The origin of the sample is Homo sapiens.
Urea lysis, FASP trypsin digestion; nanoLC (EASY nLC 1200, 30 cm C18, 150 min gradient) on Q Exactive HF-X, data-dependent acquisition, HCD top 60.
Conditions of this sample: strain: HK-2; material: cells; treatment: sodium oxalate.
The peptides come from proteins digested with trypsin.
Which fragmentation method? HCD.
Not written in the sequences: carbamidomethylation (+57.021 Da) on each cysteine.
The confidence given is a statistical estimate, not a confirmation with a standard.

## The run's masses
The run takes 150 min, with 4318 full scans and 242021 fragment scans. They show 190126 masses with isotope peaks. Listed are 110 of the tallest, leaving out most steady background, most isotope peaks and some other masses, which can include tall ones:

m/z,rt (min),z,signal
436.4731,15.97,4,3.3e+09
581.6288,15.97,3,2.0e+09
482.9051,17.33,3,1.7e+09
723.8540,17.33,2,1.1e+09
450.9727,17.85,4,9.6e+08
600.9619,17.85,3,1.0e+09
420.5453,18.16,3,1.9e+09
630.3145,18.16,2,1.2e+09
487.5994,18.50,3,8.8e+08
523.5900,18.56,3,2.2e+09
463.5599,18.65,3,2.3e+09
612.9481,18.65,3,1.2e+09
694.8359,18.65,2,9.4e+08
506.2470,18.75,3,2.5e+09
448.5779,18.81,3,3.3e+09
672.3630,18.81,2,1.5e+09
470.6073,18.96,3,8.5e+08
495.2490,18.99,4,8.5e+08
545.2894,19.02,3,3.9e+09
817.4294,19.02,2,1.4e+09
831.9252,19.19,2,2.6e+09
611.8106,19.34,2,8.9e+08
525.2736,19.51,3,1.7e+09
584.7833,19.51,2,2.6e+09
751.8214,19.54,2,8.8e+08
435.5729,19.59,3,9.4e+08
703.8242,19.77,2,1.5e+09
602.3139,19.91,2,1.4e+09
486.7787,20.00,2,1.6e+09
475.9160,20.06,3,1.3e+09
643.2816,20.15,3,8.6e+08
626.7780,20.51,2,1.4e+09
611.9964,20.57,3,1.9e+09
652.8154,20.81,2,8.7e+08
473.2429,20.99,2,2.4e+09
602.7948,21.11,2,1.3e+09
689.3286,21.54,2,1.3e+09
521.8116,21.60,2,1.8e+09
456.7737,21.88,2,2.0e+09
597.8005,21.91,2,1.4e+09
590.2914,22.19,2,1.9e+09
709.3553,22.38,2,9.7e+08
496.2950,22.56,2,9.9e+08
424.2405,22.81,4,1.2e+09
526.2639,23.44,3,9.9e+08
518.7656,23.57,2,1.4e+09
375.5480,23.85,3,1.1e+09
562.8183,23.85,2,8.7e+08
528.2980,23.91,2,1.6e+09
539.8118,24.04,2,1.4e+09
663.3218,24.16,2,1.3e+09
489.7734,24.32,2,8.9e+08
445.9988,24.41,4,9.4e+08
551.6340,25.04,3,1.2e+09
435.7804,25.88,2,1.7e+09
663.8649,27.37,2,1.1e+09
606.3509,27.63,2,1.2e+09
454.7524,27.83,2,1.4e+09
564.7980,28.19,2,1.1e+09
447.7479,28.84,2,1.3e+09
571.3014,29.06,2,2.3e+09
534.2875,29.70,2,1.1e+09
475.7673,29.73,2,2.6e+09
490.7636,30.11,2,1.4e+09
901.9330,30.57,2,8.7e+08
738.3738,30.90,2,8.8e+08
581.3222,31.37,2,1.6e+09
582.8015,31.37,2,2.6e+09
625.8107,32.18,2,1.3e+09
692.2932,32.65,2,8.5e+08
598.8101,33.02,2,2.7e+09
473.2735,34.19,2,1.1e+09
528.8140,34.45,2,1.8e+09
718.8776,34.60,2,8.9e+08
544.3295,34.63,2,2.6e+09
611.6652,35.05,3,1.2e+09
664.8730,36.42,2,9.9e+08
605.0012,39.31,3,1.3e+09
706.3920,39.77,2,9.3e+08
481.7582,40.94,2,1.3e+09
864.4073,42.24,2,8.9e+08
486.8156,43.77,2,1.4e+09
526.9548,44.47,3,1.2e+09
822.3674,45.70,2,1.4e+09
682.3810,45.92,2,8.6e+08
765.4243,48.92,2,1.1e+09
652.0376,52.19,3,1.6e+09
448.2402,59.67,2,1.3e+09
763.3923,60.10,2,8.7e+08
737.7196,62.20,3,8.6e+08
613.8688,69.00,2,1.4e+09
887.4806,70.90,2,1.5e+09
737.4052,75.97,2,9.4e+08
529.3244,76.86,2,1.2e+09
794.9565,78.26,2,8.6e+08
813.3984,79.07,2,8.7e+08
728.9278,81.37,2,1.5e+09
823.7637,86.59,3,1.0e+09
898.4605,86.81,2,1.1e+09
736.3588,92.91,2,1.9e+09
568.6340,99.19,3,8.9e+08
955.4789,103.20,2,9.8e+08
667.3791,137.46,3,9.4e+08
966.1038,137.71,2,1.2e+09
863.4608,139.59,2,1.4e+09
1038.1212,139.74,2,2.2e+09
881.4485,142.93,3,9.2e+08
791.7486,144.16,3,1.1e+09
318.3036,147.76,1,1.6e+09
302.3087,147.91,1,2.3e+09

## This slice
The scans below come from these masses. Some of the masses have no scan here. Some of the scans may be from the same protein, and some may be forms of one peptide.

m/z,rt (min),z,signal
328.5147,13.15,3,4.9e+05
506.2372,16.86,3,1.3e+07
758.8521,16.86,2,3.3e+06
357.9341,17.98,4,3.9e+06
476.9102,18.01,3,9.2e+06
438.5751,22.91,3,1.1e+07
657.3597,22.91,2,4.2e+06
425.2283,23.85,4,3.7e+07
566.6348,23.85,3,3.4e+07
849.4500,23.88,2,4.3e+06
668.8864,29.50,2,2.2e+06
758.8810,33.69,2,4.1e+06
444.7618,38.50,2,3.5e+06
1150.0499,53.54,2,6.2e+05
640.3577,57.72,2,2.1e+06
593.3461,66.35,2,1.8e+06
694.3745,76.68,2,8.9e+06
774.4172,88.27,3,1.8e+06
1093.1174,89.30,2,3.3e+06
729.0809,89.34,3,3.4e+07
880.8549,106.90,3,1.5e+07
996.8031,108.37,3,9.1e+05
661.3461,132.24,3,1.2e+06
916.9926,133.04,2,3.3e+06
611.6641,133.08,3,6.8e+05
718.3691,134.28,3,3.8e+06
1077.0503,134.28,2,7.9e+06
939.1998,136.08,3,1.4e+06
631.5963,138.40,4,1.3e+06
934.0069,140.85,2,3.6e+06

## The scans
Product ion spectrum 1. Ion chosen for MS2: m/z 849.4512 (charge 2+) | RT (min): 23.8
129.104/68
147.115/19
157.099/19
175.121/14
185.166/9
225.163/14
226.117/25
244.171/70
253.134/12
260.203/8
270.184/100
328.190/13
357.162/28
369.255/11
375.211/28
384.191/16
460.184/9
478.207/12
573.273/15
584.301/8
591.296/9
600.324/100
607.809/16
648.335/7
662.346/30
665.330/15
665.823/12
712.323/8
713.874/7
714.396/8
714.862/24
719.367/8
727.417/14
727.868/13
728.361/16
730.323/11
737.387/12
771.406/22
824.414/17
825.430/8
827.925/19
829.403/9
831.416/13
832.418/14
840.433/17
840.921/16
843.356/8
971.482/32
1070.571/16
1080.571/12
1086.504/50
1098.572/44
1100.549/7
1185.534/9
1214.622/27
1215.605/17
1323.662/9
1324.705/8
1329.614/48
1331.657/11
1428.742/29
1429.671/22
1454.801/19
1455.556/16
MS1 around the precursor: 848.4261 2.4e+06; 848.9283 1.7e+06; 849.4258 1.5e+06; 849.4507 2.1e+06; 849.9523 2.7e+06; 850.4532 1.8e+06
Ion assignments:
147.115	y1 +K
244.171	y2 +P
375.211	y3 +M
600.324	y5 +PQ
737.387	y6 +H
824.414	y7 +S
971.482	y8 +F
1086.504	y9 +D
1214.622	y10 +K
607.809	y10^2
665.330	y11^2 +D
714.862	y12^2 +V
771.406	y13^2 +I
157.099	b2 +GV
270.184	b3 +I
369.255	b4 +V
727.417	b7 +DKD
1098.572	b10 +FSH
1323.662	b12 +PQ
662.346	b12^2
727.868	b13^2 +M
1080.571	b10-18
719.367	b13-17^2
129.104	a2
1070.571	a10
840.433	precursor-18^2
840.921	precursor-17^2
328.190	internal IVD
357.162	internal PQM
Call: GVIVDKDFSHPQMPK (confident, 99%)

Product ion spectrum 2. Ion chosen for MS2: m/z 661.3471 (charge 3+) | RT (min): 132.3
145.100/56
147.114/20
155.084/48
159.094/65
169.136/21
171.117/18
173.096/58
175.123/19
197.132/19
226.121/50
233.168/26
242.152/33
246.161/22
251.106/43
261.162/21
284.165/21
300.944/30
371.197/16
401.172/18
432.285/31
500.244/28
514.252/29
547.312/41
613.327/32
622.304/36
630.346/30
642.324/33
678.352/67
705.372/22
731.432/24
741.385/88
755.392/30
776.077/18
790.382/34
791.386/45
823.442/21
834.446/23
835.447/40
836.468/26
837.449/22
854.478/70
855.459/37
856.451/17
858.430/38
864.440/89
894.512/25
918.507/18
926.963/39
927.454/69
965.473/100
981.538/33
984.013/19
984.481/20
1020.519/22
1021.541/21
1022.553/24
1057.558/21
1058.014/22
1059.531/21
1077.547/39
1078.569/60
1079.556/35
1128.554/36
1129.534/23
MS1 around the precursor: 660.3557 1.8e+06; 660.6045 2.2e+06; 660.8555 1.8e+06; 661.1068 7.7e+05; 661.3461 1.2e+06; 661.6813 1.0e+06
Ion assignments:
147.114	y1 +K
432.285	y4 +ATL
547.312	y5 +D
678.352	y6 +M
864.440	y7 +W
965.473	y8 +T
1128.554	y9 +Y
197.132	b2 +VP
284.165	b3 +S
371.197	b4 +S
500.244	b5 +E
613.327	b6 +L
741.385	b7 +Q
854.478	b8 +I
836.468	b8-18
837.449	b8-17
169.136	a2
401.172	internal PSSE
159.094	W immonium
Call: VPSSELQIYTWMDATLK (confident, 99%)

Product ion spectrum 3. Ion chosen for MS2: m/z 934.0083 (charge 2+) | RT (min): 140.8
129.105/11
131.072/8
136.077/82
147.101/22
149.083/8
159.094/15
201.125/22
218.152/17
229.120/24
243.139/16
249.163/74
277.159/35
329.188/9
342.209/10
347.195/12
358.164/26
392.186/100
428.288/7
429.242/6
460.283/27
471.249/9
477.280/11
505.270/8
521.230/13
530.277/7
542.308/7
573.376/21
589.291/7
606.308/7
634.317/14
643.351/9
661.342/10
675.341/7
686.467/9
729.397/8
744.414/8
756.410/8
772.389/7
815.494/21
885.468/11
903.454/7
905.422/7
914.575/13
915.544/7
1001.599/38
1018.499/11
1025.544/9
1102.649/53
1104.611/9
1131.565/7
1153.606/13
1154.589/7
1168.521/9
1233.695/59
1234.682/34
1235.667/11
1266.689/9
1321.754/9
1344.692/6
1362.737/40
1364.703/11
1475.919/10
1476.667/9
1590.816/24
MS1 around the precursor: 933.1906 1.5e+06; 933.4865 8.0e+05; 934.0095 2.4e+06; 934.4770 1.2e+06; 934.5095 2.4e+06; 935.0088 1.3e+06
Ion assignments: no ion series assigned
Call: unidentified

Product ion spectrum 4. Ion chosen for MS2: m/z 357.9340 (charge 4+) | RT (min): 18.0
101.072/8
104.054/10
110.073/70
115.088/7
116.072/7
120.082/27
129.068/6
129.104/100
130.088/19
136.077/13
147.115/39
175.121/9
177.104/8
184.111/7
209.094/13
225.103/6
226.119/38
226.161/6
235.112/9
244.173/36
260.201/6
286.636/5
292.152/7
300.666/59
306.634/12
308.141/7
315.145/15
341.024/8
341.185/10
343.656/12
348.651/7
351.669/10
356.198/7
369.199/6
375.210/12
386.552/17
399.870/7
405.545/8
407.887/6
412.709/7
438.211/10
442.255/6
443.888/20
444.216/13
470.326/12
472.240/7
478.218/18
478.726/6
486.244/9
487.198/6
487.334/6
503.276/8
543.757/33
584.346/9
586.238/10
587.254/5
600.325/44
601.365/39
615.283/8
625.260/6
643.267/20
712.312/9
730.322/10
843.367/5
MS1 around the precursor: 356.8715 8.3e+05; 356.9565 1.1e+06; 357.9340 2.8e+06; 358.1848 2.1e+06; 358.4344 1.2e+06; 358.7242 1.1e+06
Compared with scan 1, the neutral mass is about 269.18 Da lighter. Shared peaks include scan 1's y1, y2, y3 and y5.
Ion assignments:
147.115	y1 +K
244.173	y2 +P
375.210	y3 +M
503.276	y4 +Q
600.325	y5 +P
300.666	y5^2
369.199	y6^2 +H
412.709	y7^2 +S
486.244	y8^2 +F
543.757	y9^2 +D
405.545	y10^3 +K
443.888	y11^3 +D
129.104	y1-18
130.088	y1-17
292.152	y5-17^2
487.198	internal DFSH
101.072	Q immonium
104.054	M immonium
110.073	H immonium
120.082	F immonium
Call: VDKDFSHPQMPK (confident, 99%)

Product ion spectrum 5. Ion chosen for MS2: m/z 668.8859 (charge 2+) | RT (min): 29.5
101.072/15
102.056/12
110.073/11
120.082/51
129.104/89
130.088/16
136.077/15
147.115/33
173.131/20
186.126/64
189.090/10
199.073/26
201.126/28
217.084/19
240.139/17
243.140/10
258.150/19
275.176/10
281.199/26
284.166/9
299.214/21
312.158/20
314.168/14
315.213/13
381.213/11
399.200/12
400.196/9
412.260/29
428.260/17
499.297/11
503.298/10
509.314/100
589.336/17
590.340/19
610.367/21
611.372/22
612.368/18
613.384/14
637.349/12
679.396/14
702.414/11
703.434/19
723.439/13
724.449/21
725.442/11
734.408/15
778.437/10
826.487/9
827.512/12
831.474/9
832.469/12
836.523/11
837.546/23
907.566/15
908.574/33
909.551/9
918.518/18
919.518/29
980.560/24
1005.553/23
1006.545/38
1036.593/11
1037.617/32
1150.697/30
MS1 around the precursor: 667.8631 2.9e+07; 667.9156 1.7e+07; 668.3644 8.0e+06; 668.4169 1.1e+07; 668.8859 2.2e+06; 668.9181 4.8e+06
Ion assignments:
147.115	y1 +K
679.396	y7
980.560	y10 +TTV
201.126	b2 +VT
258.150	b3 +G
129.104	y1-18
130.088	y1-17
381.213	y8-17^2
240.139	b3-18
173.131	a2
136.077	Y immonium
Call: VTGVTTVGVAYAAK (likely, 80%)

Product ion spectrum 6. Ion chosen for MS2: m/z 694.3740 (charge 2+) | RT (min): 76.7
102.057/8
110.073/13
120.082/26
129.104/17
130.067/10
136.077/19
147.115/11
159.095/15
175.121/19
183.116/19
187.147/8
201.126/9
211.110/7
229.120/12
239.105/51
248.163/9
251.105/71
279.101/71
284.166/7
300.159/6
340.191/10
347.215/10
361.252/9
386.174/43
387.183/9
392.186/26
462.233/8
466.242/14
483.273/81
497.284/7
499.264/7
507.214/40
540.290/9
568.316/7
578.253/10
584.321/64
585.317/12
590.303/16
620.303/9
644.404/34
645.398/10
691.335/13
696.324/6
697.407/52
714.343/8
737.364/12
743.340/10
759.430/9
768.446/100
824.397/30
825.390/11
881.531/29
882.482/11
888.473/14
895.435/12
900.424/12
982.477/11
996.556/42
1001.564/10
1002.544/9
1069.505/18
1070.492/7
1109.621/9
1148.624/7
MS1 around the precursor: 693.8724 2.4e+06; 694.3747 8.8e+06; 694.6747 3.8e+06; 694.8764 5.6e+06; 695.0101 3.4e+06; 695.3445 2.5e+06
Ion assignments:
175.121	y1 +R
483.273	y4 +PPN
584.321	y5 +T
697.407	y6 +I
768.446	y7 +A
881.531	y8 +I
996.556	y9 +D
279.101	b2 +DY
392.186	b3 +L
507.214	b4 +D
620.303	b5 +I
691.335	b6 +A
466.242	y4-17
251.105	a2
201.126	internal LD-28
229.120	internal LD
300.159	internal DIA
136.077	Y immonium
Call: DYLDIAITPPNR (confident, 99%)

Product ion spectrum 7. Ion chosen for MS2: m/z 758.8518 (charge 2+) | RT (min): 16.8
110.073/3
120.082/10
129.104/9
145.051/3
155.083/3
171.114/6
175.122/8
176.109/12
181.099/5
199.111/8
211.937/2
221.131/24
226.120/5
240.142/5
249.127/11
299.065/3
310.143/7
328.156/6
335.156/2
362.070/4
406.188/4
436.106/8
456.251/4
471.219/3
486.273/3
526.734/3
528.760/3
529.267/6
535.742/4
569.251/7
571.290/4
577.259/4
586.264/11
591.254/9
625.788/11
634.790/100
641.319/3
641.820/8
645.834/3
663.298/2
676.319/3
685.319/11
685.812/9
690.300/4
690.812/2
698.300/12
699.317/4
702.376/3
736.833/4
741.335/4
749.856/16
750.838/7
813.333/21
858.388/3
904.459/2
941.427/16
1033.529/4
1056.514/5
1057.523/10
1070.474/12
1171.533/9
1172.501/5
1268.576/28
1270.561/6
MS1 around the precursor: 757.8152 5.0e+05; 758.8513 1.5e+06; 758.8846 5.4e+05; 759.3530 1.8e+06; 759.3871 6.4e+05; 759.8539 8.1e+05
Ion assignments:
175.122	y1 +R
335.156	y2 +C
406.188	y3 +A
569.251	y4 +Y
698.300	y5 +E
813.333	y6 +D
941.427	y7 +K
471.219	y7^2
1070.474	y8 +E
535.742	y8^2
1171.533	y9 +T
586.264	y9^2
1268.576	y10 +P
634.790	y10^2
685.319	y11^2 +T
249.127	b2 +FT
526.734	y8-18^2
577.259	y9-18^2
625.788	y10-18^2
676.319	y11-18^2
221.131	a2
749.856	precursor-18^2
171.114	internal TP-28
181.099	internal TP-18
199.111	internal TP
310.143	internal PTE-18
328.156	internal PTE
456.251	internal PTEK
120.082	F immonium
Call: FTPTEKDEYACR (confident, 99%)

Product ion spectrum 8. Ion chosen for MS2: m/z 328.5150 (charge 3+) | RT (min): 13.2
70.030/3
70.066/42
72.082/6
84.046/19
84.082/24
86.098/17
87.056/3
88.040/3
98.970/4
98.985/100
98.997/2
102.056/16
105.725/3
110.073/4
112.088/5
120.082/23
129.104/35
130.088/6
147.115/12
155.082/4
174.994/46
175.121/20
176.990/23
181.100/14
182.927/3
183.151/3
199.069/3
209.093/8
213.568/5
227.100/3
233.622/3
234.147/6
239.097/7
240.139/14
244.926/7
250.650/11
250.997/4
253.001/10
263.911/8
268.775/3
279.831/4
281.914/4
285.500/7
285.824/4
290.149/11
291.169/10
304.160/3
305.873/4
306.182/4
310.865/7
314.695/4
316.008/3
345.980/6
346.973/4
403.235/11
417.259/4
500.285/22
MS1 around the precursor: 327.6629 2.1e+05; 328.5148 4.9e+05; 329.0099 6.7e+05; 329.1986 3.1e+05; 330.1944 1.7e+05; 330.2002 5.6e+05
Ion assignments:
175.121	y1 +R
290.149	y2 +D
403.235	y3 +I
500.285	y4 +P
250.650	y4^2
314.695	y5^2 +K
285.500	y7^3 +PE
227.100	b2 +EP
306.182	y5-17^2
209.093	b2-18
233.622	b4-18^2
102.056	a1
70.066	P immonium
84.046	E-18 immonium
84.082	K-17 immonium
86.098	L/I immonium
88.040	D immonium
112.088	R-17 immonium
Call: EPEKPIDR (confident, 99%)

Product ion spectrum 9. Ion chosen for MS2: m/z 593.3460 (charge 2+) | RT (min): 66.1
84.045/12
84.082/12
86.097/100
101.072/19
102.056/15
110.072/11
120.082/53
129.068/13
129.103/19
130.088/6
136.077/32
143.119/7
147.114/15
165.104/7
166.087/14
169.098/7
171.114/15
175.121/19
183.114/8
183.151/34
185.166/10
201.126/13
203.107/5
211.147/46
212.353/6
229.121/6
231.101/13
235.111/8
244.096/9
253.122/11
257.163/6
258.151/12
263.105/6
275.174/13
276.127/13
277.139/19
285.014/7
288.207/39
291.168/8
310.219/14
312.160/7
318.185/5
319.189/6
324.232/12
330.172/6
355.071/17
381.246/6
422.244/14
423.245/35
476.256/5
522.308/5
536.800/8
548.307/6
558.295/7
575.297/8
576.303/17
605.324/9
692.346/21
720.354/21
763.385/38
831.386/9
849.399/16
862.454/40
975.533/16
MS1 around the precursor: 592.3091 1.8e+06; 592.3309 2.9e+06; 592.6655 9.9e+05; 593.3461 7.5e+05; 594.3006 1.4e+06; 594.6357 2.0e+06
Ion assignments:
175.121	y1 +R
288.207	y2 +I
692.346	y6
763.385	y7 +A
862.454	y8 +V
975.533	y9 +I
536.800	y10^2 +P
211.147	b2 +LP
324.232	b3 +I
183.151	a2
310.219	internal PIV
86.097	L/I immonium
Call: LPIVAGTMDIR (confident, 99%)

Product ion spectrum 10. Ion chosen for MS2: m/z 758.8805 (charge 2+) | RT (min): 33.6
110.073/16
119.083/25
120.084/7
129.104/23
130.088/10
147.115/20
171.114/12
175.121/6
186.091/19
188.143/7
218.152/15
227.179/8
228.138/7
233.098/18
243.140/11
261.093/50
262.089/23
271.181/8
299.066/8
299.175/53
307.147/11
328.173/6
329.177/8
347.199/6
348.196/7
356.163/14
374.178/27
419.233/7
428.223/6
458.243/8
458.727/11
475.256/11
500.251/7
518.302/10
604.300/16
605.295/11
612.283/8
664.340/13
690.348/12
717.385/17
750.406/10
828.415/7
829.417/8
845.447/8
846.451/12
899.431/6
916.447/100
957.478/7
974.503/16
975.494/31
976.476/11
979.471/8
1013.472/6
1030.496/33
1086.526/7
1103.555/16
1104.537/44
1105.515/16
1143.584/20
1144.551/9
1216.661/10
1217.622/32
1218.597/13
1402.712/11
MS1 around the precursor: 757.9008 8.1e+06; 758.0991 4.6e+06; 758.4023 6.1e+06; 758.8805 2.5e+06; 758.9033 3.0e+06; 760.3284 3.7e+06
Ion assignments:
147.115	y1 +K
218.152	y2 +A
419.233	y4 +NS
518.302	y5 +V
690.348	y7 +GD
916.447	y9 +PE
458.727	y9^2
1030.496	y10 +N
1143.584	y11 +L
261.093	b2 +EM
374.178	b3 +I
129.104	y1-18
130.088	y1-17
899.431	y9-17
1013.472	y10-17
356.163	b3-18
233.098	a2
Call: EMILNPEGDVNSAK (confident, 99%)
Apparently also in the isolation window: IGQLEEQLEQEAK, charge 2, m/z 757.90; its peaks: b2 171.114, b3 299.175, y3 347.199, y4 475.256, y5 604.300, y6 717.385, y7 845.447

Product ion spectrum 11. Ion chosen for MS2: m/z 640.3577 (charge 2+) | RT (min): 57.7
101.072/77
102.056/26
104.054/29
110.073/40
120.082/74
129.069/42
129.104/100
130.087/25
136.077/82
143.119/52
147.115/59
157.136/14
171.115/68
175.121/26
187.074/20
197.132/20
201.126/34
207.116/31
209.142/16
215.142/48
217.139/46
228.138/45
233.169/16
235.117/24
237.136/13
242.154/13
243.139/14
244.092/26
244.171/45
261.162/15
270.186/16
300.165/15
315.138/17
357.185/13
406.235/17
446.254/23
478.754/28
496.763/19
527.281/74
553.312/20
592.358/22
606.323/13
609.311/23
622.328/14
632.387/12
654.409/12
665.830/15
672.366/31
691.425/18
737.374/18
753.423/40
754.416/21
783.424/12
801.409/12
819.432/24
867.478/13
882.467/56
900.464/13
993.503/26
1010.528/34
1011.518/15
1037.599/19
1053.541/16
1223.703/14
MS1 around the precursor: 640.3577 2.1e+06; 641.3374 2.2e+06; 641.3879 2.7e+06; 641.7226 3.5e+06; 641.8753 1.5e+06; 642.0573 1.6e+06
Ion assignments:
147.115	y1 +K
406.235	y4 +GTT
753.423	y7 +ISF
882.467	y8 +E
1010.528	y9 +Q
171.115	b2 +GL
270.186	b3 +V
129.104	y1-18
130.087	y1-17
622.328	y6-18
993.503	y9-17
496.763	y9-18^2
143.119	a2
101.072	Q immonium
102.056	E immonium
120.082	F immonium
Call: GLVQEISFGTTK (confident, 99%)

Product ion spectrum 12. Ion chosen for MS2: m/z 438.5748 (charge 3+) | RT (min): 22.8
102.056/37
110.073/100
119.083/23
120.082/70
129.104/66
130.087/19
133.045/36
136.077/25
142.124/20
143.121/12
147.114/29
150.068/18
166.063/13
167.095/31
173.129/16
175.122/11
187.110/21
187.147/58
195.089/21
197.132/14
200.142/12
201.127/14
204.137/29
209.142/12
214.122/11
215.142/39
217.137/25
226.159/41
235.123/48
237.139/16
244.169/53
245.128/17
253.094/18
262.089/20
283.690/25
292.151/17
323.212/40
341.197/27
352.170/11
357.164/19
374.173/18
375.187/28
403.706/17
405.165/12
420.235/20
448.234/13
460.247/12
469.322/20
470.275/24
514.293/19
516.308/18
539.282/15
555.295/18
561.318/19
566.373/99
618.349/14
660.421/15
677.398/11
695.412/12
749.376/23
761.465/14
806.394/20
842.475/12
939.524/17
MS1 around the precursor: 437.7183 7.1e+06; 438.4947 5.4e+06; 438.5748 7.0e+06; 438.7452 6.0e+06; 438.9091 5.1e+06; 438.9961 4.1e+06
Ion assignments:
147.114	y1 +K
244.169	y2 +P
469.322	y4 +PK
566.373	y5 +P
283.690	y5^2
695.412	y6 +E
842.475	y7 +F
939.524	y8 +P
470.275	y8^2
215.142	b2 +LT
129.104	y1-18
130.087	y1-17
226.159	y2-18
677.398	y6-18
197.132	b2-18
357.164	b3-18
187.147	a2
323.212	internal PPK
374.173	internal PFE
405.165	internal CPF
102.056	E immonium
120.082	F immonium
133.045	C(cam) immonium
Call: LTCPFEPPKPK (confident, 99%)

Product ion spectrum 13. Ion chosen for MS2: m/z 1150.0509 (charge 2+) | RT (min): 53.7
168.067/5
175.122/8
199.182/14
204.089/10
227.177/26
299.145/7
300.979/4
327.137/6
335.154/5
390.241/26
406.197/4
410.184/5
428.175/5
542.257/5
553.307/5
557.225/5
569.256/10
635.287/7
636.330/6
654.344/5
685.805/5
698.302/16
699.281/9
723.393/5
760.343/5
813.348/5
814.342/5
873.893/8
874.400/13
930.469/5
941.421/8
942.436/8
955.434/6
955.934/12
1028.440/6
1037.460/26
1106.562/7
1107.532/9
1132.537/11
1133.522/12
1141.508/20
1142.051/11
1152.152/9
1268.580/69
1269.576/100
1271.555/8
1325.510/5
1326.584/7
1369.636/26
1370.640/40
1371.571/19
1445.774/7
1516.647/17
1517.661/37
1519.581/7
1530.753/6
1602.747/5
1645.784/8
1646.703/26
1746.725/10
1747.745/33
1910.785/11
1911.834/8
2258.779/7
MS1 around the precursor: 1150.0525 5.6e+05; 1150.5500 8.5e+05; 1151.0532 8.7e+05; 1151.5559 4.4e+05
Relative to scan 7, this peptide measures about 782.40 Da heavier. Shared peaks include scan 7's y1, y2, y3, y4, y5, y7 and y10.
Ion assignments:
175.122	y1 +R
335.154	y2 +C
406.197	y3 +A
569.256	y4 +Y
698.302	y5 +E
941.421	y7 +KD
1268.580	y10 +PTE
1369.636	y11 +T
873.893	y14^2 +TEF
955.434	y15^2 +Y
227.177	b2 +LL
390.241	b3 +Y
553.307	b4 +Y
654.344	b5 +T
930.469	b7 +EF
1028.440	y16-17^2
636.330	b5-18
199.182	a2
1141.508	precursor-17^2
557.225	internal YYTE
874.400	y14^2 iso1
955.934	y15^2 iso1
1269.576	y10 iso1
1370.640	y11 iso1
Call: LLYYTEFTPTEKDEYACR (confident, 99%)

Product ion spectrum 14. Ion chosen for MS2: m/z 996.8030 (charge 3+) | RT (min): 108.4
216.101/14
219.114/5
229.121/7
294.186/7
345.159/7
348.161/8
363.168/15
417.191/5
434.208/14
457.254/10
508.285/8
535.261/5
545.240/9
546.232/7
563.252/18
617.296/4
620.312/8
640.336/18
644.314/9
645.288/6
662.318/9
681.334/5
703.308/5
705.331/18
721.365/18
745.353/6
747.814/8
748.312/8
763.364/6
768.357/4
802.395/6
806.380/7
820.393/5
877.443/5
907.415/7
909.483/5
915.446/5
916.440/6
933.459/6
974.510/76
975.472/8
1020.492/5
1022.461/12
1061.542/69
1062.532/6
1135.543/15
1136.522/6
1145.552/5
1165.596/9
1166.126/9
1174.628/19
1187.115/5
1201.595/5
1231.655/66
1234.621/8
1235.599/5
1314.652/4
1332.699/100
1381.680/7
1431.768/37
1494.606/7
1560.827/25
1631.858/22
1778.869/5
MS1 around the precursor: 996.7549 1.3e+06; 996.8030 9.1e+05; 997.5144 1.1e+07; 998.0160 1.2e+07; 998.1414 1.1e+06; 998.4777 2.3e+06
Ion assignments:
705.331	y7
806.380	y8 +T
907.415	y9 +T
1022.461	y10 +D
1135.543	y11 +I
1234.621	y12 +V
1381.680	y13 +F
417.191	b4
1494.606	b15
Call: ESLSGDTGSLSCDNALFVIDTTPGMSADK (probable, 90%)
Apparently also in the isolation window: NTFAEVTGLSPGVTYYFK, charge 2, m/z 997.51; its peaks: b2 216.101, y2 294.186, b3 363.168, b4 434.208, b5 563.252, y4 620.312, b6 662.318, y5 721.365, b8 820.393, y8 974.510, y9 1061.542, y10 1174.628, y11 1231.655, y12 1332.699, y13 1431.768, y15 1631.858

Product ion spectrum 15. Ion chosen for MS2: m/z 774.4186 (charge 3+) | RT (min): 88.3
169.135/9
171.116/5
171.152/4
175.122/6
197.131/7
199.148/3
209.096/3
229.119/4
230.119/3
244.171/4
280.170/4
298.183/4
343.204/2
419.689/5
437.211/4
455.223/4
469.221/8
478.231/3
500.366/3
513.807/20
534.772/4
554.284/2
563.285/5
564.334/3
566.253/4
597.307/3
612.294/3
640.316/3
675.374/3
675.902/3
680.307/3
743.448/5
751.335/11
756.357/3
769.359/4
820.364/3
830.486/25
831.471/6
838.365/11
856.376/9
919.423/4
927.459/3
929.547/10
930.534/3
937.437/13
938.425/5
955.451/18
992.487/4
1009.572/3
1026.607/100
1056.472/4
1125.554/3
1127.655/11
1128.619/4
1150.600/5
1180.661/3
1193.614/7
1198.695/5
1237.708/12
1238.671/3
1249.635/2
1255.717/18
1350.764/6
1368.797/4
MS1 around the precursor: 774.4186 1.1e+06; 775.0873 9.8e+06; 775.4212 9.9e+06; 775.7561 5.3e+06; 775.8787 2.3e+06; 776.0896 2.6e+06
Ion assignments:
175.122	y1 +R
597.307	y5
1009.572	y9
1237.708	y11 +VE
Call: GALVDEVGVEDVELVSLHDLGR (possible, 60%)

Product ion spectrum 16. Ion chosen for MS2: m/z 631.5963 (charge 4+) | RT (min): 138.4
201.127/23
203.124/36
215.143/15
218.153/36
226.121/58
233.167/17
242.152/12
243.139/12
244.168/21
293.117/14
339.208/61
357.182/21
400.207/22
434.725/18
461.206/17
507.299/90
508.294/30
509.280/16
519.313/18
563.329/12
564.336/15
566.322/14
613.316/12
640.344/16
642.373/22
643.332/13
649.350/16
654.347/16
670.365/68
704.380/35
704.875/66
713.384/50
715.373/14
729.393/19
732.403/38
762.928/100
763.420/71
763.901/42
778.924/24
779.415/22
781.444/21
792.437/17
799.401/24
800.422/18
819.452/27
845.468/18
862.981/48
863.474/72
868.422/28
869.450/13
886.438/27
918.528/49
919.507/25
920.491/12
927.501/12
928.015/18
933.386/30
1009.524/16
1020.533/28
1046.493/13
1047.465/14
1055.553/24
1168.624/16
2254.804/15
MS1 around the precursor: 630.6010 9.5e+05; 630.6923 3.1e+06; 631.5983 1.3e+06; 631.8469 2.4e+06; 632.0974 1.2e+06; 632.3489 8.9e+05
Ion assignments:
218.153	y2 +AK
519.313	y5 +TSI
781.444	y7 +YV
918.528	y8 +H
1055.553	y9 +H
1168.624	y10 +I
649.350	y11^2 +E
713.384	y12^2 +Q
762.928	y13^2 +V
819.452	y14^2 +L
862.981	y15^2 +S
927.501	y16^2 +E
226.121	b2 +PQ
339.208	b3 +L
507.299	b5 +PA
670.365	b6 +Y
799.401	b7 +E
886.438	b8 +S
201.127	y2-17
640.344	y11-18^2
704.380	y12-18^2
704.875	y12-17^2
868.422	b8-18
242.152	internal QL
293.117	internal YE
357.182	internal VQE
461.206	internal PAYE
Call: PQLPAYESLVQEIHHYVTSIAK (confident, 99%)

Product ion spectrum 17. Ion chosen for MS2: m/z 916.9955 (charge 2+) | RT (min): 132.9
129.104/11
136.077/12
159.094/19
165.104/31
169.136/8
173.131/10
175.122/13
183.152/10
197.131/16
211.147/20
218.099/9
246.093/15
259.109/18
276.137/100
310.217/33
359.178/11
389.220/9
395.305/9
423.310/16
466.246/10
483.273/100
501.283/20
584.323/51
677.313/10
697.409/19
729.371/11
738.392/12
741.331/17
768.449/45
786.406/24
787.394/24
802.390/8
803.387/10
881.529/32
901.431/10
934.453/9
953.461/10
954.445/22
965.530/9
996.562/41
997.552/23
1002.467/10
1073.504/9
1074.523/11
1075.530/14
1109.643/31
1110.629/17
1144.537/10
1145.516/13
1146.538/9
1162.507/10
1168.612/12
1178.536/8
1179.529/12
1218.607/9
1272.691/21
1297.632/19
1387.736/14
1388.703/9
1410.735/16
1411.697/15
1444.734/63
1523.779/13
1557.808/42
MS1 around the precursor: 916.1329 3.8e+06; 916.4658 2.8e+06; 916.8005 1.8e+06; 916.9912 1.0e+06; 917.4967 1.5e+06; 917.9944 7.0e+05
Relative to scan 6, the neutral mass is about 445.24 Da heavier. Recurring here: scan 6's y1, y4, y5, y6, y7, y8 and y9.
Ion assignments:
175.122	y1 +R
483.273	y4 +PPN
584.323	y5 +T
697.409	y6 +I
768.449	y7 +A
881.529	y8 +I
996.562	y9 +D
1109.643	y10 +L
1272.691	y11 +Y
1387.736	y12 +D
1444.734	y13 +G
1557.808	y14 +I
276.137	b2 +FQ
389.220	b3 +I
466.246	y4-17
259.109	b2-17
934.453	b8-18
136.077	Y immonium
Call: FQIGDYLDIAITPPNR (confident, 99%)

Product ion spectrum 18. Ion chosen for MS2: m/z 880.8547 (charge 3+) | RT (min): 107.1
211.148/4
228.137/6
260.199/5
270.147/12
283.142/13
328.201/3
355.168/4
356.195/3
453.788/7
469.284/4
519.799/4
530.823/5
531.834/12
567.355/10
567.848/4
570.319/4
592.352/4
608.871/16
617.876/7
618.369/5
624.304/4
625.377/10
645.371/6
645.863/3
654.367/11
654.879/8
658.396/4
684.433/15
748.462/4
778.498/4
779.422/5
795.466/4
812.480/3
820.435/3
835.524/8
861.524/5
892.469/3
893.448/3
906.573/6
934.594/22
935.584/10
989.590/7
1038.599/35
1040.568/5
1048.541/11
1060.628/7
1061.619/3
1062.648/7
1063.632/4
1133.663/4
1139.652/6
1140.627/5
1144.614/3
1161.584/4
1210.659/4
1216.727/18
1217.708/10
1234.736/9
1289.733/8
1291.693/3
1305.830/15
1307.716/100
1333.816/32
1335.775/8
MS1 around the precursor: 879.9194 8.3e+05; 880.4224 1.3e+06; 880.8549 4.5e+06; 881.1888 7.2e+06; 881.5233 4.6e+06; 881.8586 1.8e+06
Ion assignments:
260.199	y2 +LK
684.433	y6
812.480	y7 +Q
1038.599	y9 +PE
519.799	y9^2
1139.652	y10 +T
570.319	y10^2
1210.659	y11 +A
1307.716	y12 +P
654.367	y12^2
228.137	b3 +GVA
356.195	b5 +GA
469.284	b6 +L
625.377	b7 +R
835.524	b9 +PL
934.594	b10 +V
1062.648	b11 +Q
531.834	b11^2
1133.663	b12 +A
567.355	b12^2
1234.736	b13 +T
617.876	b13^2
1333.816	b14 +V
795.466	y7-17
1289.733	y12-18
645.371	y12-18^2
645.863	y12-17^2
1216.727	b13-18
1217.708	b13-17
608.871	b13-18^2
658.396	b14-18^2
328.201	a5
211.148	internal PL
270.147	internal PAT
624.304	internal PATPEQ
Call: GVAGALRPLVQATVPATPEQPVLDLK (confident, 99%)

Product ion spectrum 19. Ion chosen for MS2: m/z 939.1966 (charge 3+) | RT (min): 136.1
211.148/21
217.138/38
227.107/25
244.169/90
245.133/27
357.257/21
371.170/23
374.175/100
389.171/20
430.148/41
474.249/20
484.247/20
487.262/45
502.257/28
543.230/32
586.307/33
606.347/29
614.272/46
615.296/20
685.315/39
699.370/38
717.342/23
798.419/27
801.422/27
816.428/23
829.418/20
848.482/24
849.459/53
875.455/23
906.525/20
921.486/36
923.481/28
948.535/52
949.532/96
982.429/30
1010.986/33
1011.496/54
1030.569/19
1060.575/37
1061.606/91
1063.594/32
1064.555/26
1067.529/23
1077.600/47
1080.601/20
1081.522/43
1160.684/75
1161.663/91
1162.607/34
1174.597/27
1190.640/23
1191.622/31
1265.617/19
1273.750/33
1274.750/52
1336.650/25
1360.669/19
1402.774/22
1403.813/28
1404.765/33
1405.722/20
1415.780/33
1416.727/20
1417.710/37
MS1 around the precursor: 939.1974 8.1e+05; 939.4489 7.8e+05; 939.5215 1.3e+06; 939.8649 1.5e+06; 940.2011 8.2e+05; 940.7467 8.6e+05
Ion assignments:
606.347	y6
848.482	y8 +AK(+43.01)
949.532	y9 +T
1077.600	y10 +Q
502.257	b5
829.418	b8 +LVD
1060.575	y10-17
484.247	b5-18
699.370	b13-18^2
Call: ISDSVLVDIKDTEPLIQTAK(+43.01)TTLGSK (unlikely, 30%); alternatively ISDSVLVDIKDTEPLIQTAKTTLGSK(+43.01) (unlikely, 5%)

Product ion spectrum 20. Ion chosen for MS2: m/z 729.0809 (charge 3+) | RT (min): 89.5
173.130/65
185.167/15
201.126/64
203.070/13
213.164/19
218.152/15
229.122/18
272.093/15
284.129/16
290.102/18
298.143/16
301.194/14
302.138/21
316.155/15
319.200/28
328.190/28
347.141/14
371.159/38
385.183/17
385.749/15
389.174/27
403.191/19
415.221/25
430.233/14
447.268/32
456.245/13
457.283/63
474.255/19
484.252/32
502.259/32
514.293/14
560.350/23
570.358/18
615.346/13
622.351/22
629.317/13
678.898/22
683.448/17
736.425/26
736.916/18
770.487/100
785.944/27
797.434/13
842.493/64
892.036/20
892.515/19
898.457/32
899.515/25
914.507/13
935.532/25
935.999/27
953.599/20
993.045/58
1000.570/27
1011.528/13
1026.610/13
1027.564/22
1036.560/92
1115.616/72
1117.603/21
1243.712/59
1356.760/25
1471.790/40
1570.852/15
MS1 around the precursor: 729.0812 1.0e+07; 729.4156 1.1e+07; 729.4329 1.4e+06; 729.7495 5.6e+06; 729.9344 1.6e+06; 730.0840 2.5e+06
Ion assignments:
218.152	y2 +AK
319.200	y3 +T
447.268	y4 +Q
560.350	y5 +I
770.487	y7 +PL
385.749	y7^2
899.515	y8 +E
1000.570	y9 +T
1115.616	y10 +D
1243.712	y11 +K
622.351	y11^2
1356.760	y12 +I
678.898	y12^2
1471.790	y13 +D
736.425	y13^2
1570.852	y14 +V
785.944	y14^2
842.493	y15^2 +L
892.036	y16^2 +V
935.532	y17^2 +S
993.045	y18^2 +D
1036.560	y19^2 +S
201.126	b2 +IS
316.155	b3 +D
403.191	b4 +S
502.259	b5 +V
615.346	b6 +L
301.194	y3-18
430.233	y4-17
1027.564	y19-18^2
298.143	b3-18
385.183	b4-18
484.252	b5-18
1011.528	b19-17^2
173.130	a2
185.167	internal VL-28
203.070	internal SD
213.164	internal VL
229.122	internal DI
272.093	internal SDS-18
284.129	internal DSV-18
290.102	internal SDS
302.138	internal DSV
328.190	internal LVD
415.221	internal DSVL
Call: ISDSVLVDIKDTEPLIQTAK (confident, 99%)

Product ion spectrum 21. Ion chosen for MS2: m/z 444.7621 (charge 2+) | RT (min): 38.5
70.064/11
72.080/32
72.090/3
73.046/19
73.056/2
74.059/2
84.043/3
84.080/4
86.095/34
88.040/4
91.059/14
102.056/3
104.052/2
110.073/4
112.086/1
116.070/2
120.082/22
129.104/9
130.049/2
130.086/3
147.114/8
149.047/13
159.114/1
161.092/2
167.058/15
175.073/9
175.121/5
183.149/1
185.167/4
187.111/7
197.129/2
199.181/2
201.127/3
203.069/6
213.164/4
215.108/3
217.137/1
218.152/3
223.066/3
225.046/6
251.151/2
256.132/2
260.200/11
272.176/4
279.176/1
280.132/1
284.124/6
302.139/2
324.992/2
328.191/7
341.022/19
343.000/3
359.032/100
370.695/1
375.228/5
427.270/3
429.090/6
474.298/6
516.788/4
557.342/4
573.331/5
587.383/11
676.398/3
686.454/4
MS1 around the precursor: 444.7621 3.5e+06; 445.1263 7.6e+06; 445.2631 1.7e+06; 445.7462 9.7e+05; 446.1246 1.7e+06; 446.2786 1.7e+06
Ion assignments:
147.114	y1 +K
260.200	y2 +I
375.228	y3 +D
474.298	y4 +V
587.383	y5 +L
686.454	y6 +V
203.069	b2 +DS
302.139	b3 +V
129.104	y1-18
130.086	y1-17
284.124	b3-18
88.040	a1
175.073	a2
328.191	internal LVD
72.080	V immonium
86.095	L/I immonium
Call: DSVLVDIK (confident, 99%)

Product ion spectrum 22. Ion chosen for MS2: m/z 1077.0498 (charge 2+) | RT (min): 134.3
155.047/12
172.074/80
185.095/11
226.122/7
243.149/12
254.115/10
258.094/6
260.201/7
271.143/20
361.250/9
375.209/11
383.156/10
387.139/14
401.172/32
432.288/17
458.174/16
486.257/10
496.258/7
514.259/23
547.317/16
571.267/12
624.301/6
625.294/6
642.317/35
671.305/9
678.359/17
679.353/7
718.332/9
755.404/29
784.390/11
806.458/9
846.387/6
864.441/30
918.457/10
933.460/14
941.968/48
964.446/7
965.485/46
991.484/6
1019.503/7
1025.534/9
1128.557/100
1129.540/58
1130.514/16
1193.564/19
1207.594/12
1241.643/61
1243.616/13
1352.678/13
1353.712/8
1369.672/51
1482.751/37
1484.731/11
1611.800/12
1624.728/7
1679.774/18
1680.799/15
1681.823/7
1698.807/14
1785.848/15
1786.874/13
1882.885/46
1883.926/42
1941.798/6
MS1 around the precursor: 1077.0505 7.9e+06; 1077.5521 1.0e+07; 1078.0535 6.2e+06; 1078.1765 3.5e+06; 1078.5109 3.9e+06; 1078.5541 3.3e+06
Against scan 2, the neutral mass is about 171.07 Da heavier. Shared peaks include that scan's y4, y5, y6, y7, y8 and y9. Moved by the same mass: scan 2's b5 to 671.305 (b7 here), b6 to 784.390 (b8 here), b8 to 1025.534 (b10 here).
Ion assignments:
260.201	y2 +LK
361.250	y3 +T
432.288	y4 +A
547.317	y5 +D
678.359	y6 +M
864.441	y7 +W
965.485	y8 +T
1128.557	y9 +Y
1241.643	y10 +I
1369.672	y11 +Q
1482.751	y12 +L
1611.800	y13 +E
1785.848	y15 +SS
941.968	y16^2 +P
991.484	y17^2 +V
172.074	b2 +GN
271.143	b3 +V
671.305	b7
784.390	b8 +L
1025.534	b10 +QI
1352.678	y11-17
1680.799	y14-18
1681.823	y14-17
933.460	y16-17^2
155.047	b2-17
254.115	b3-17
243.149	a3
185.095	internal PS
401.172	internal PSSE
514.259	internal PSSEL
642.317	internal PSSELQ
Call: GNVPSSELQIYTWMDATLK (confident, 99%)

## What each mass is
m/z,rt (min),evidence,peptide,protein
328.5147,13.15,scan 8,EPEKPIDR,SAP18
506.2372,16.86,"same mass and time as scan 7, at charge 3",FTPTEKDEYACR,B2M
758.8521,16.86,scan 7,FTPTEKDEYACR,B2M
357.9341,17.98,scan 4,VDKDFSHPQMPK,CCT5
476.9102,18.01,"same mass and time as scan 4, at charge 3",VDKDFSHPQMPK,CCT5
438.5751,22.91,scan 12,LTCPFEPPKPK,CCT5
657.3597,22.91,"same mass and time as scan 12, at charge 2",LTCPFEPPKPK,CCT5
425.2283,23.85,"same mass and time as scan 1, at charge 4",GVIVDKDFSHPQMPK,CCT5
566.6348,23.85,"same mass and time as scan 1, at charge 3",GVIVDKDFSHPQMPK,CCT5
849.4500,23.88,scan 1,GVIVDKDFSHPQMPK,CCT5
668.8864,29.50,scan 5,VTGVTTVGVAYAAK (uncertain),"UQCRFS1 (or a close relative), if the peptide is right"
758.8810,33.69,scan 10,EMILNPEGDVNSAK,RBM12
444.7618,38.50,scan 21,DSVLVDIK,CCT5
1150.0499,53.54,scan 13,LLYYTEFTPTEKDEYACR,B2M
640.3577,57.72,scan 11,GLVQEISFGTTK,CCT5
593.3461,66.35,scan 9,LPIVAGTMDIR,RBM12
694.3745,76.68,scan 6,DYLDIAITPPNR,SAP18
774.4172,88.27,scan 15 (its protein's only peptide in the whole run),GALVDEVGVEDVELVSLHDLGR (uncertain),"CACTIN-AS1, if the peptide is right (rests on one peptide)"
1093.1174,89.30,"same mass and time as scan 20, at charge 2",ISDSVLVDIKDTEPLIQTAK,CCT5
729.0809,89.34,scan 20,ISDSVLVDIKDTEPLIQTAK,CCT5
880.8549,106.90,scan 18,GVAGALRPLVQATVPATPEQPVLDLK,UQCRFS1 (or a close relative)
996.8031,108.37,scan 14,ESLSGDTGSLSCDNALFVIDTTPGMSADK,DNTTIP2
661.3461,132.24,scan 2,VPSSELQIYTWMDATLK,SAP18
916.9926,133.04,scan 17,FQIGDYLDIAITPPNR,SAP18
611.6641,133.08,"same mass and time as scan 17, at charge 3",FQIGDYLDIAITPPNR,SAP18
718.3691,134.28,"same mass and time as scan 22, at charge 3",GNVPSSELQIYTWMDATLK,SAP18
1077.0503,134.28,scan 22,GNVPSSELQIYTWMDATLK,SAP18
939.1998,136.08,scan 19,ISDSVLVDIKDTEPLIQTAK(+43.01)TTLGSK (only a guess),"CCT5, if the peptide is right"
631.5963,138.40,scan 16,PQLPAYESLVQEIHHYVTSIAK,MDN1
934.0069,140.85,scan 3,unknown,-

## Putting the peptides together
- Scans 1, 4, 11, 12, 20 and 21: 6 peptides of T-complex protein 1 subunit epsilon (CCT5, P48643). These scans cover residues 151-170, 227-241, 251-261 and 357-368 of its 541 residues. Scan 19 may belong here too.
- Scans 2, 6, 8, 17 and 22: 5 peptides of Histone deacetylase complex subunit SAP18 (SAP18, O00422). These scans cover residues 15-22, 49-67 and 127-142 of its 153 residues.
- Scans 7 and 13: 2 peptides of Beta-2-microglobulin (B2M, P61769). These scans cover residues 84-101 of its 119 residues.
- Scans 9 and 10: 2 peptides of RNA-binding protein 12 (RBM12, Q9NTZ6). These scans cover residues 10-20 and 530-543 of its 932 residues.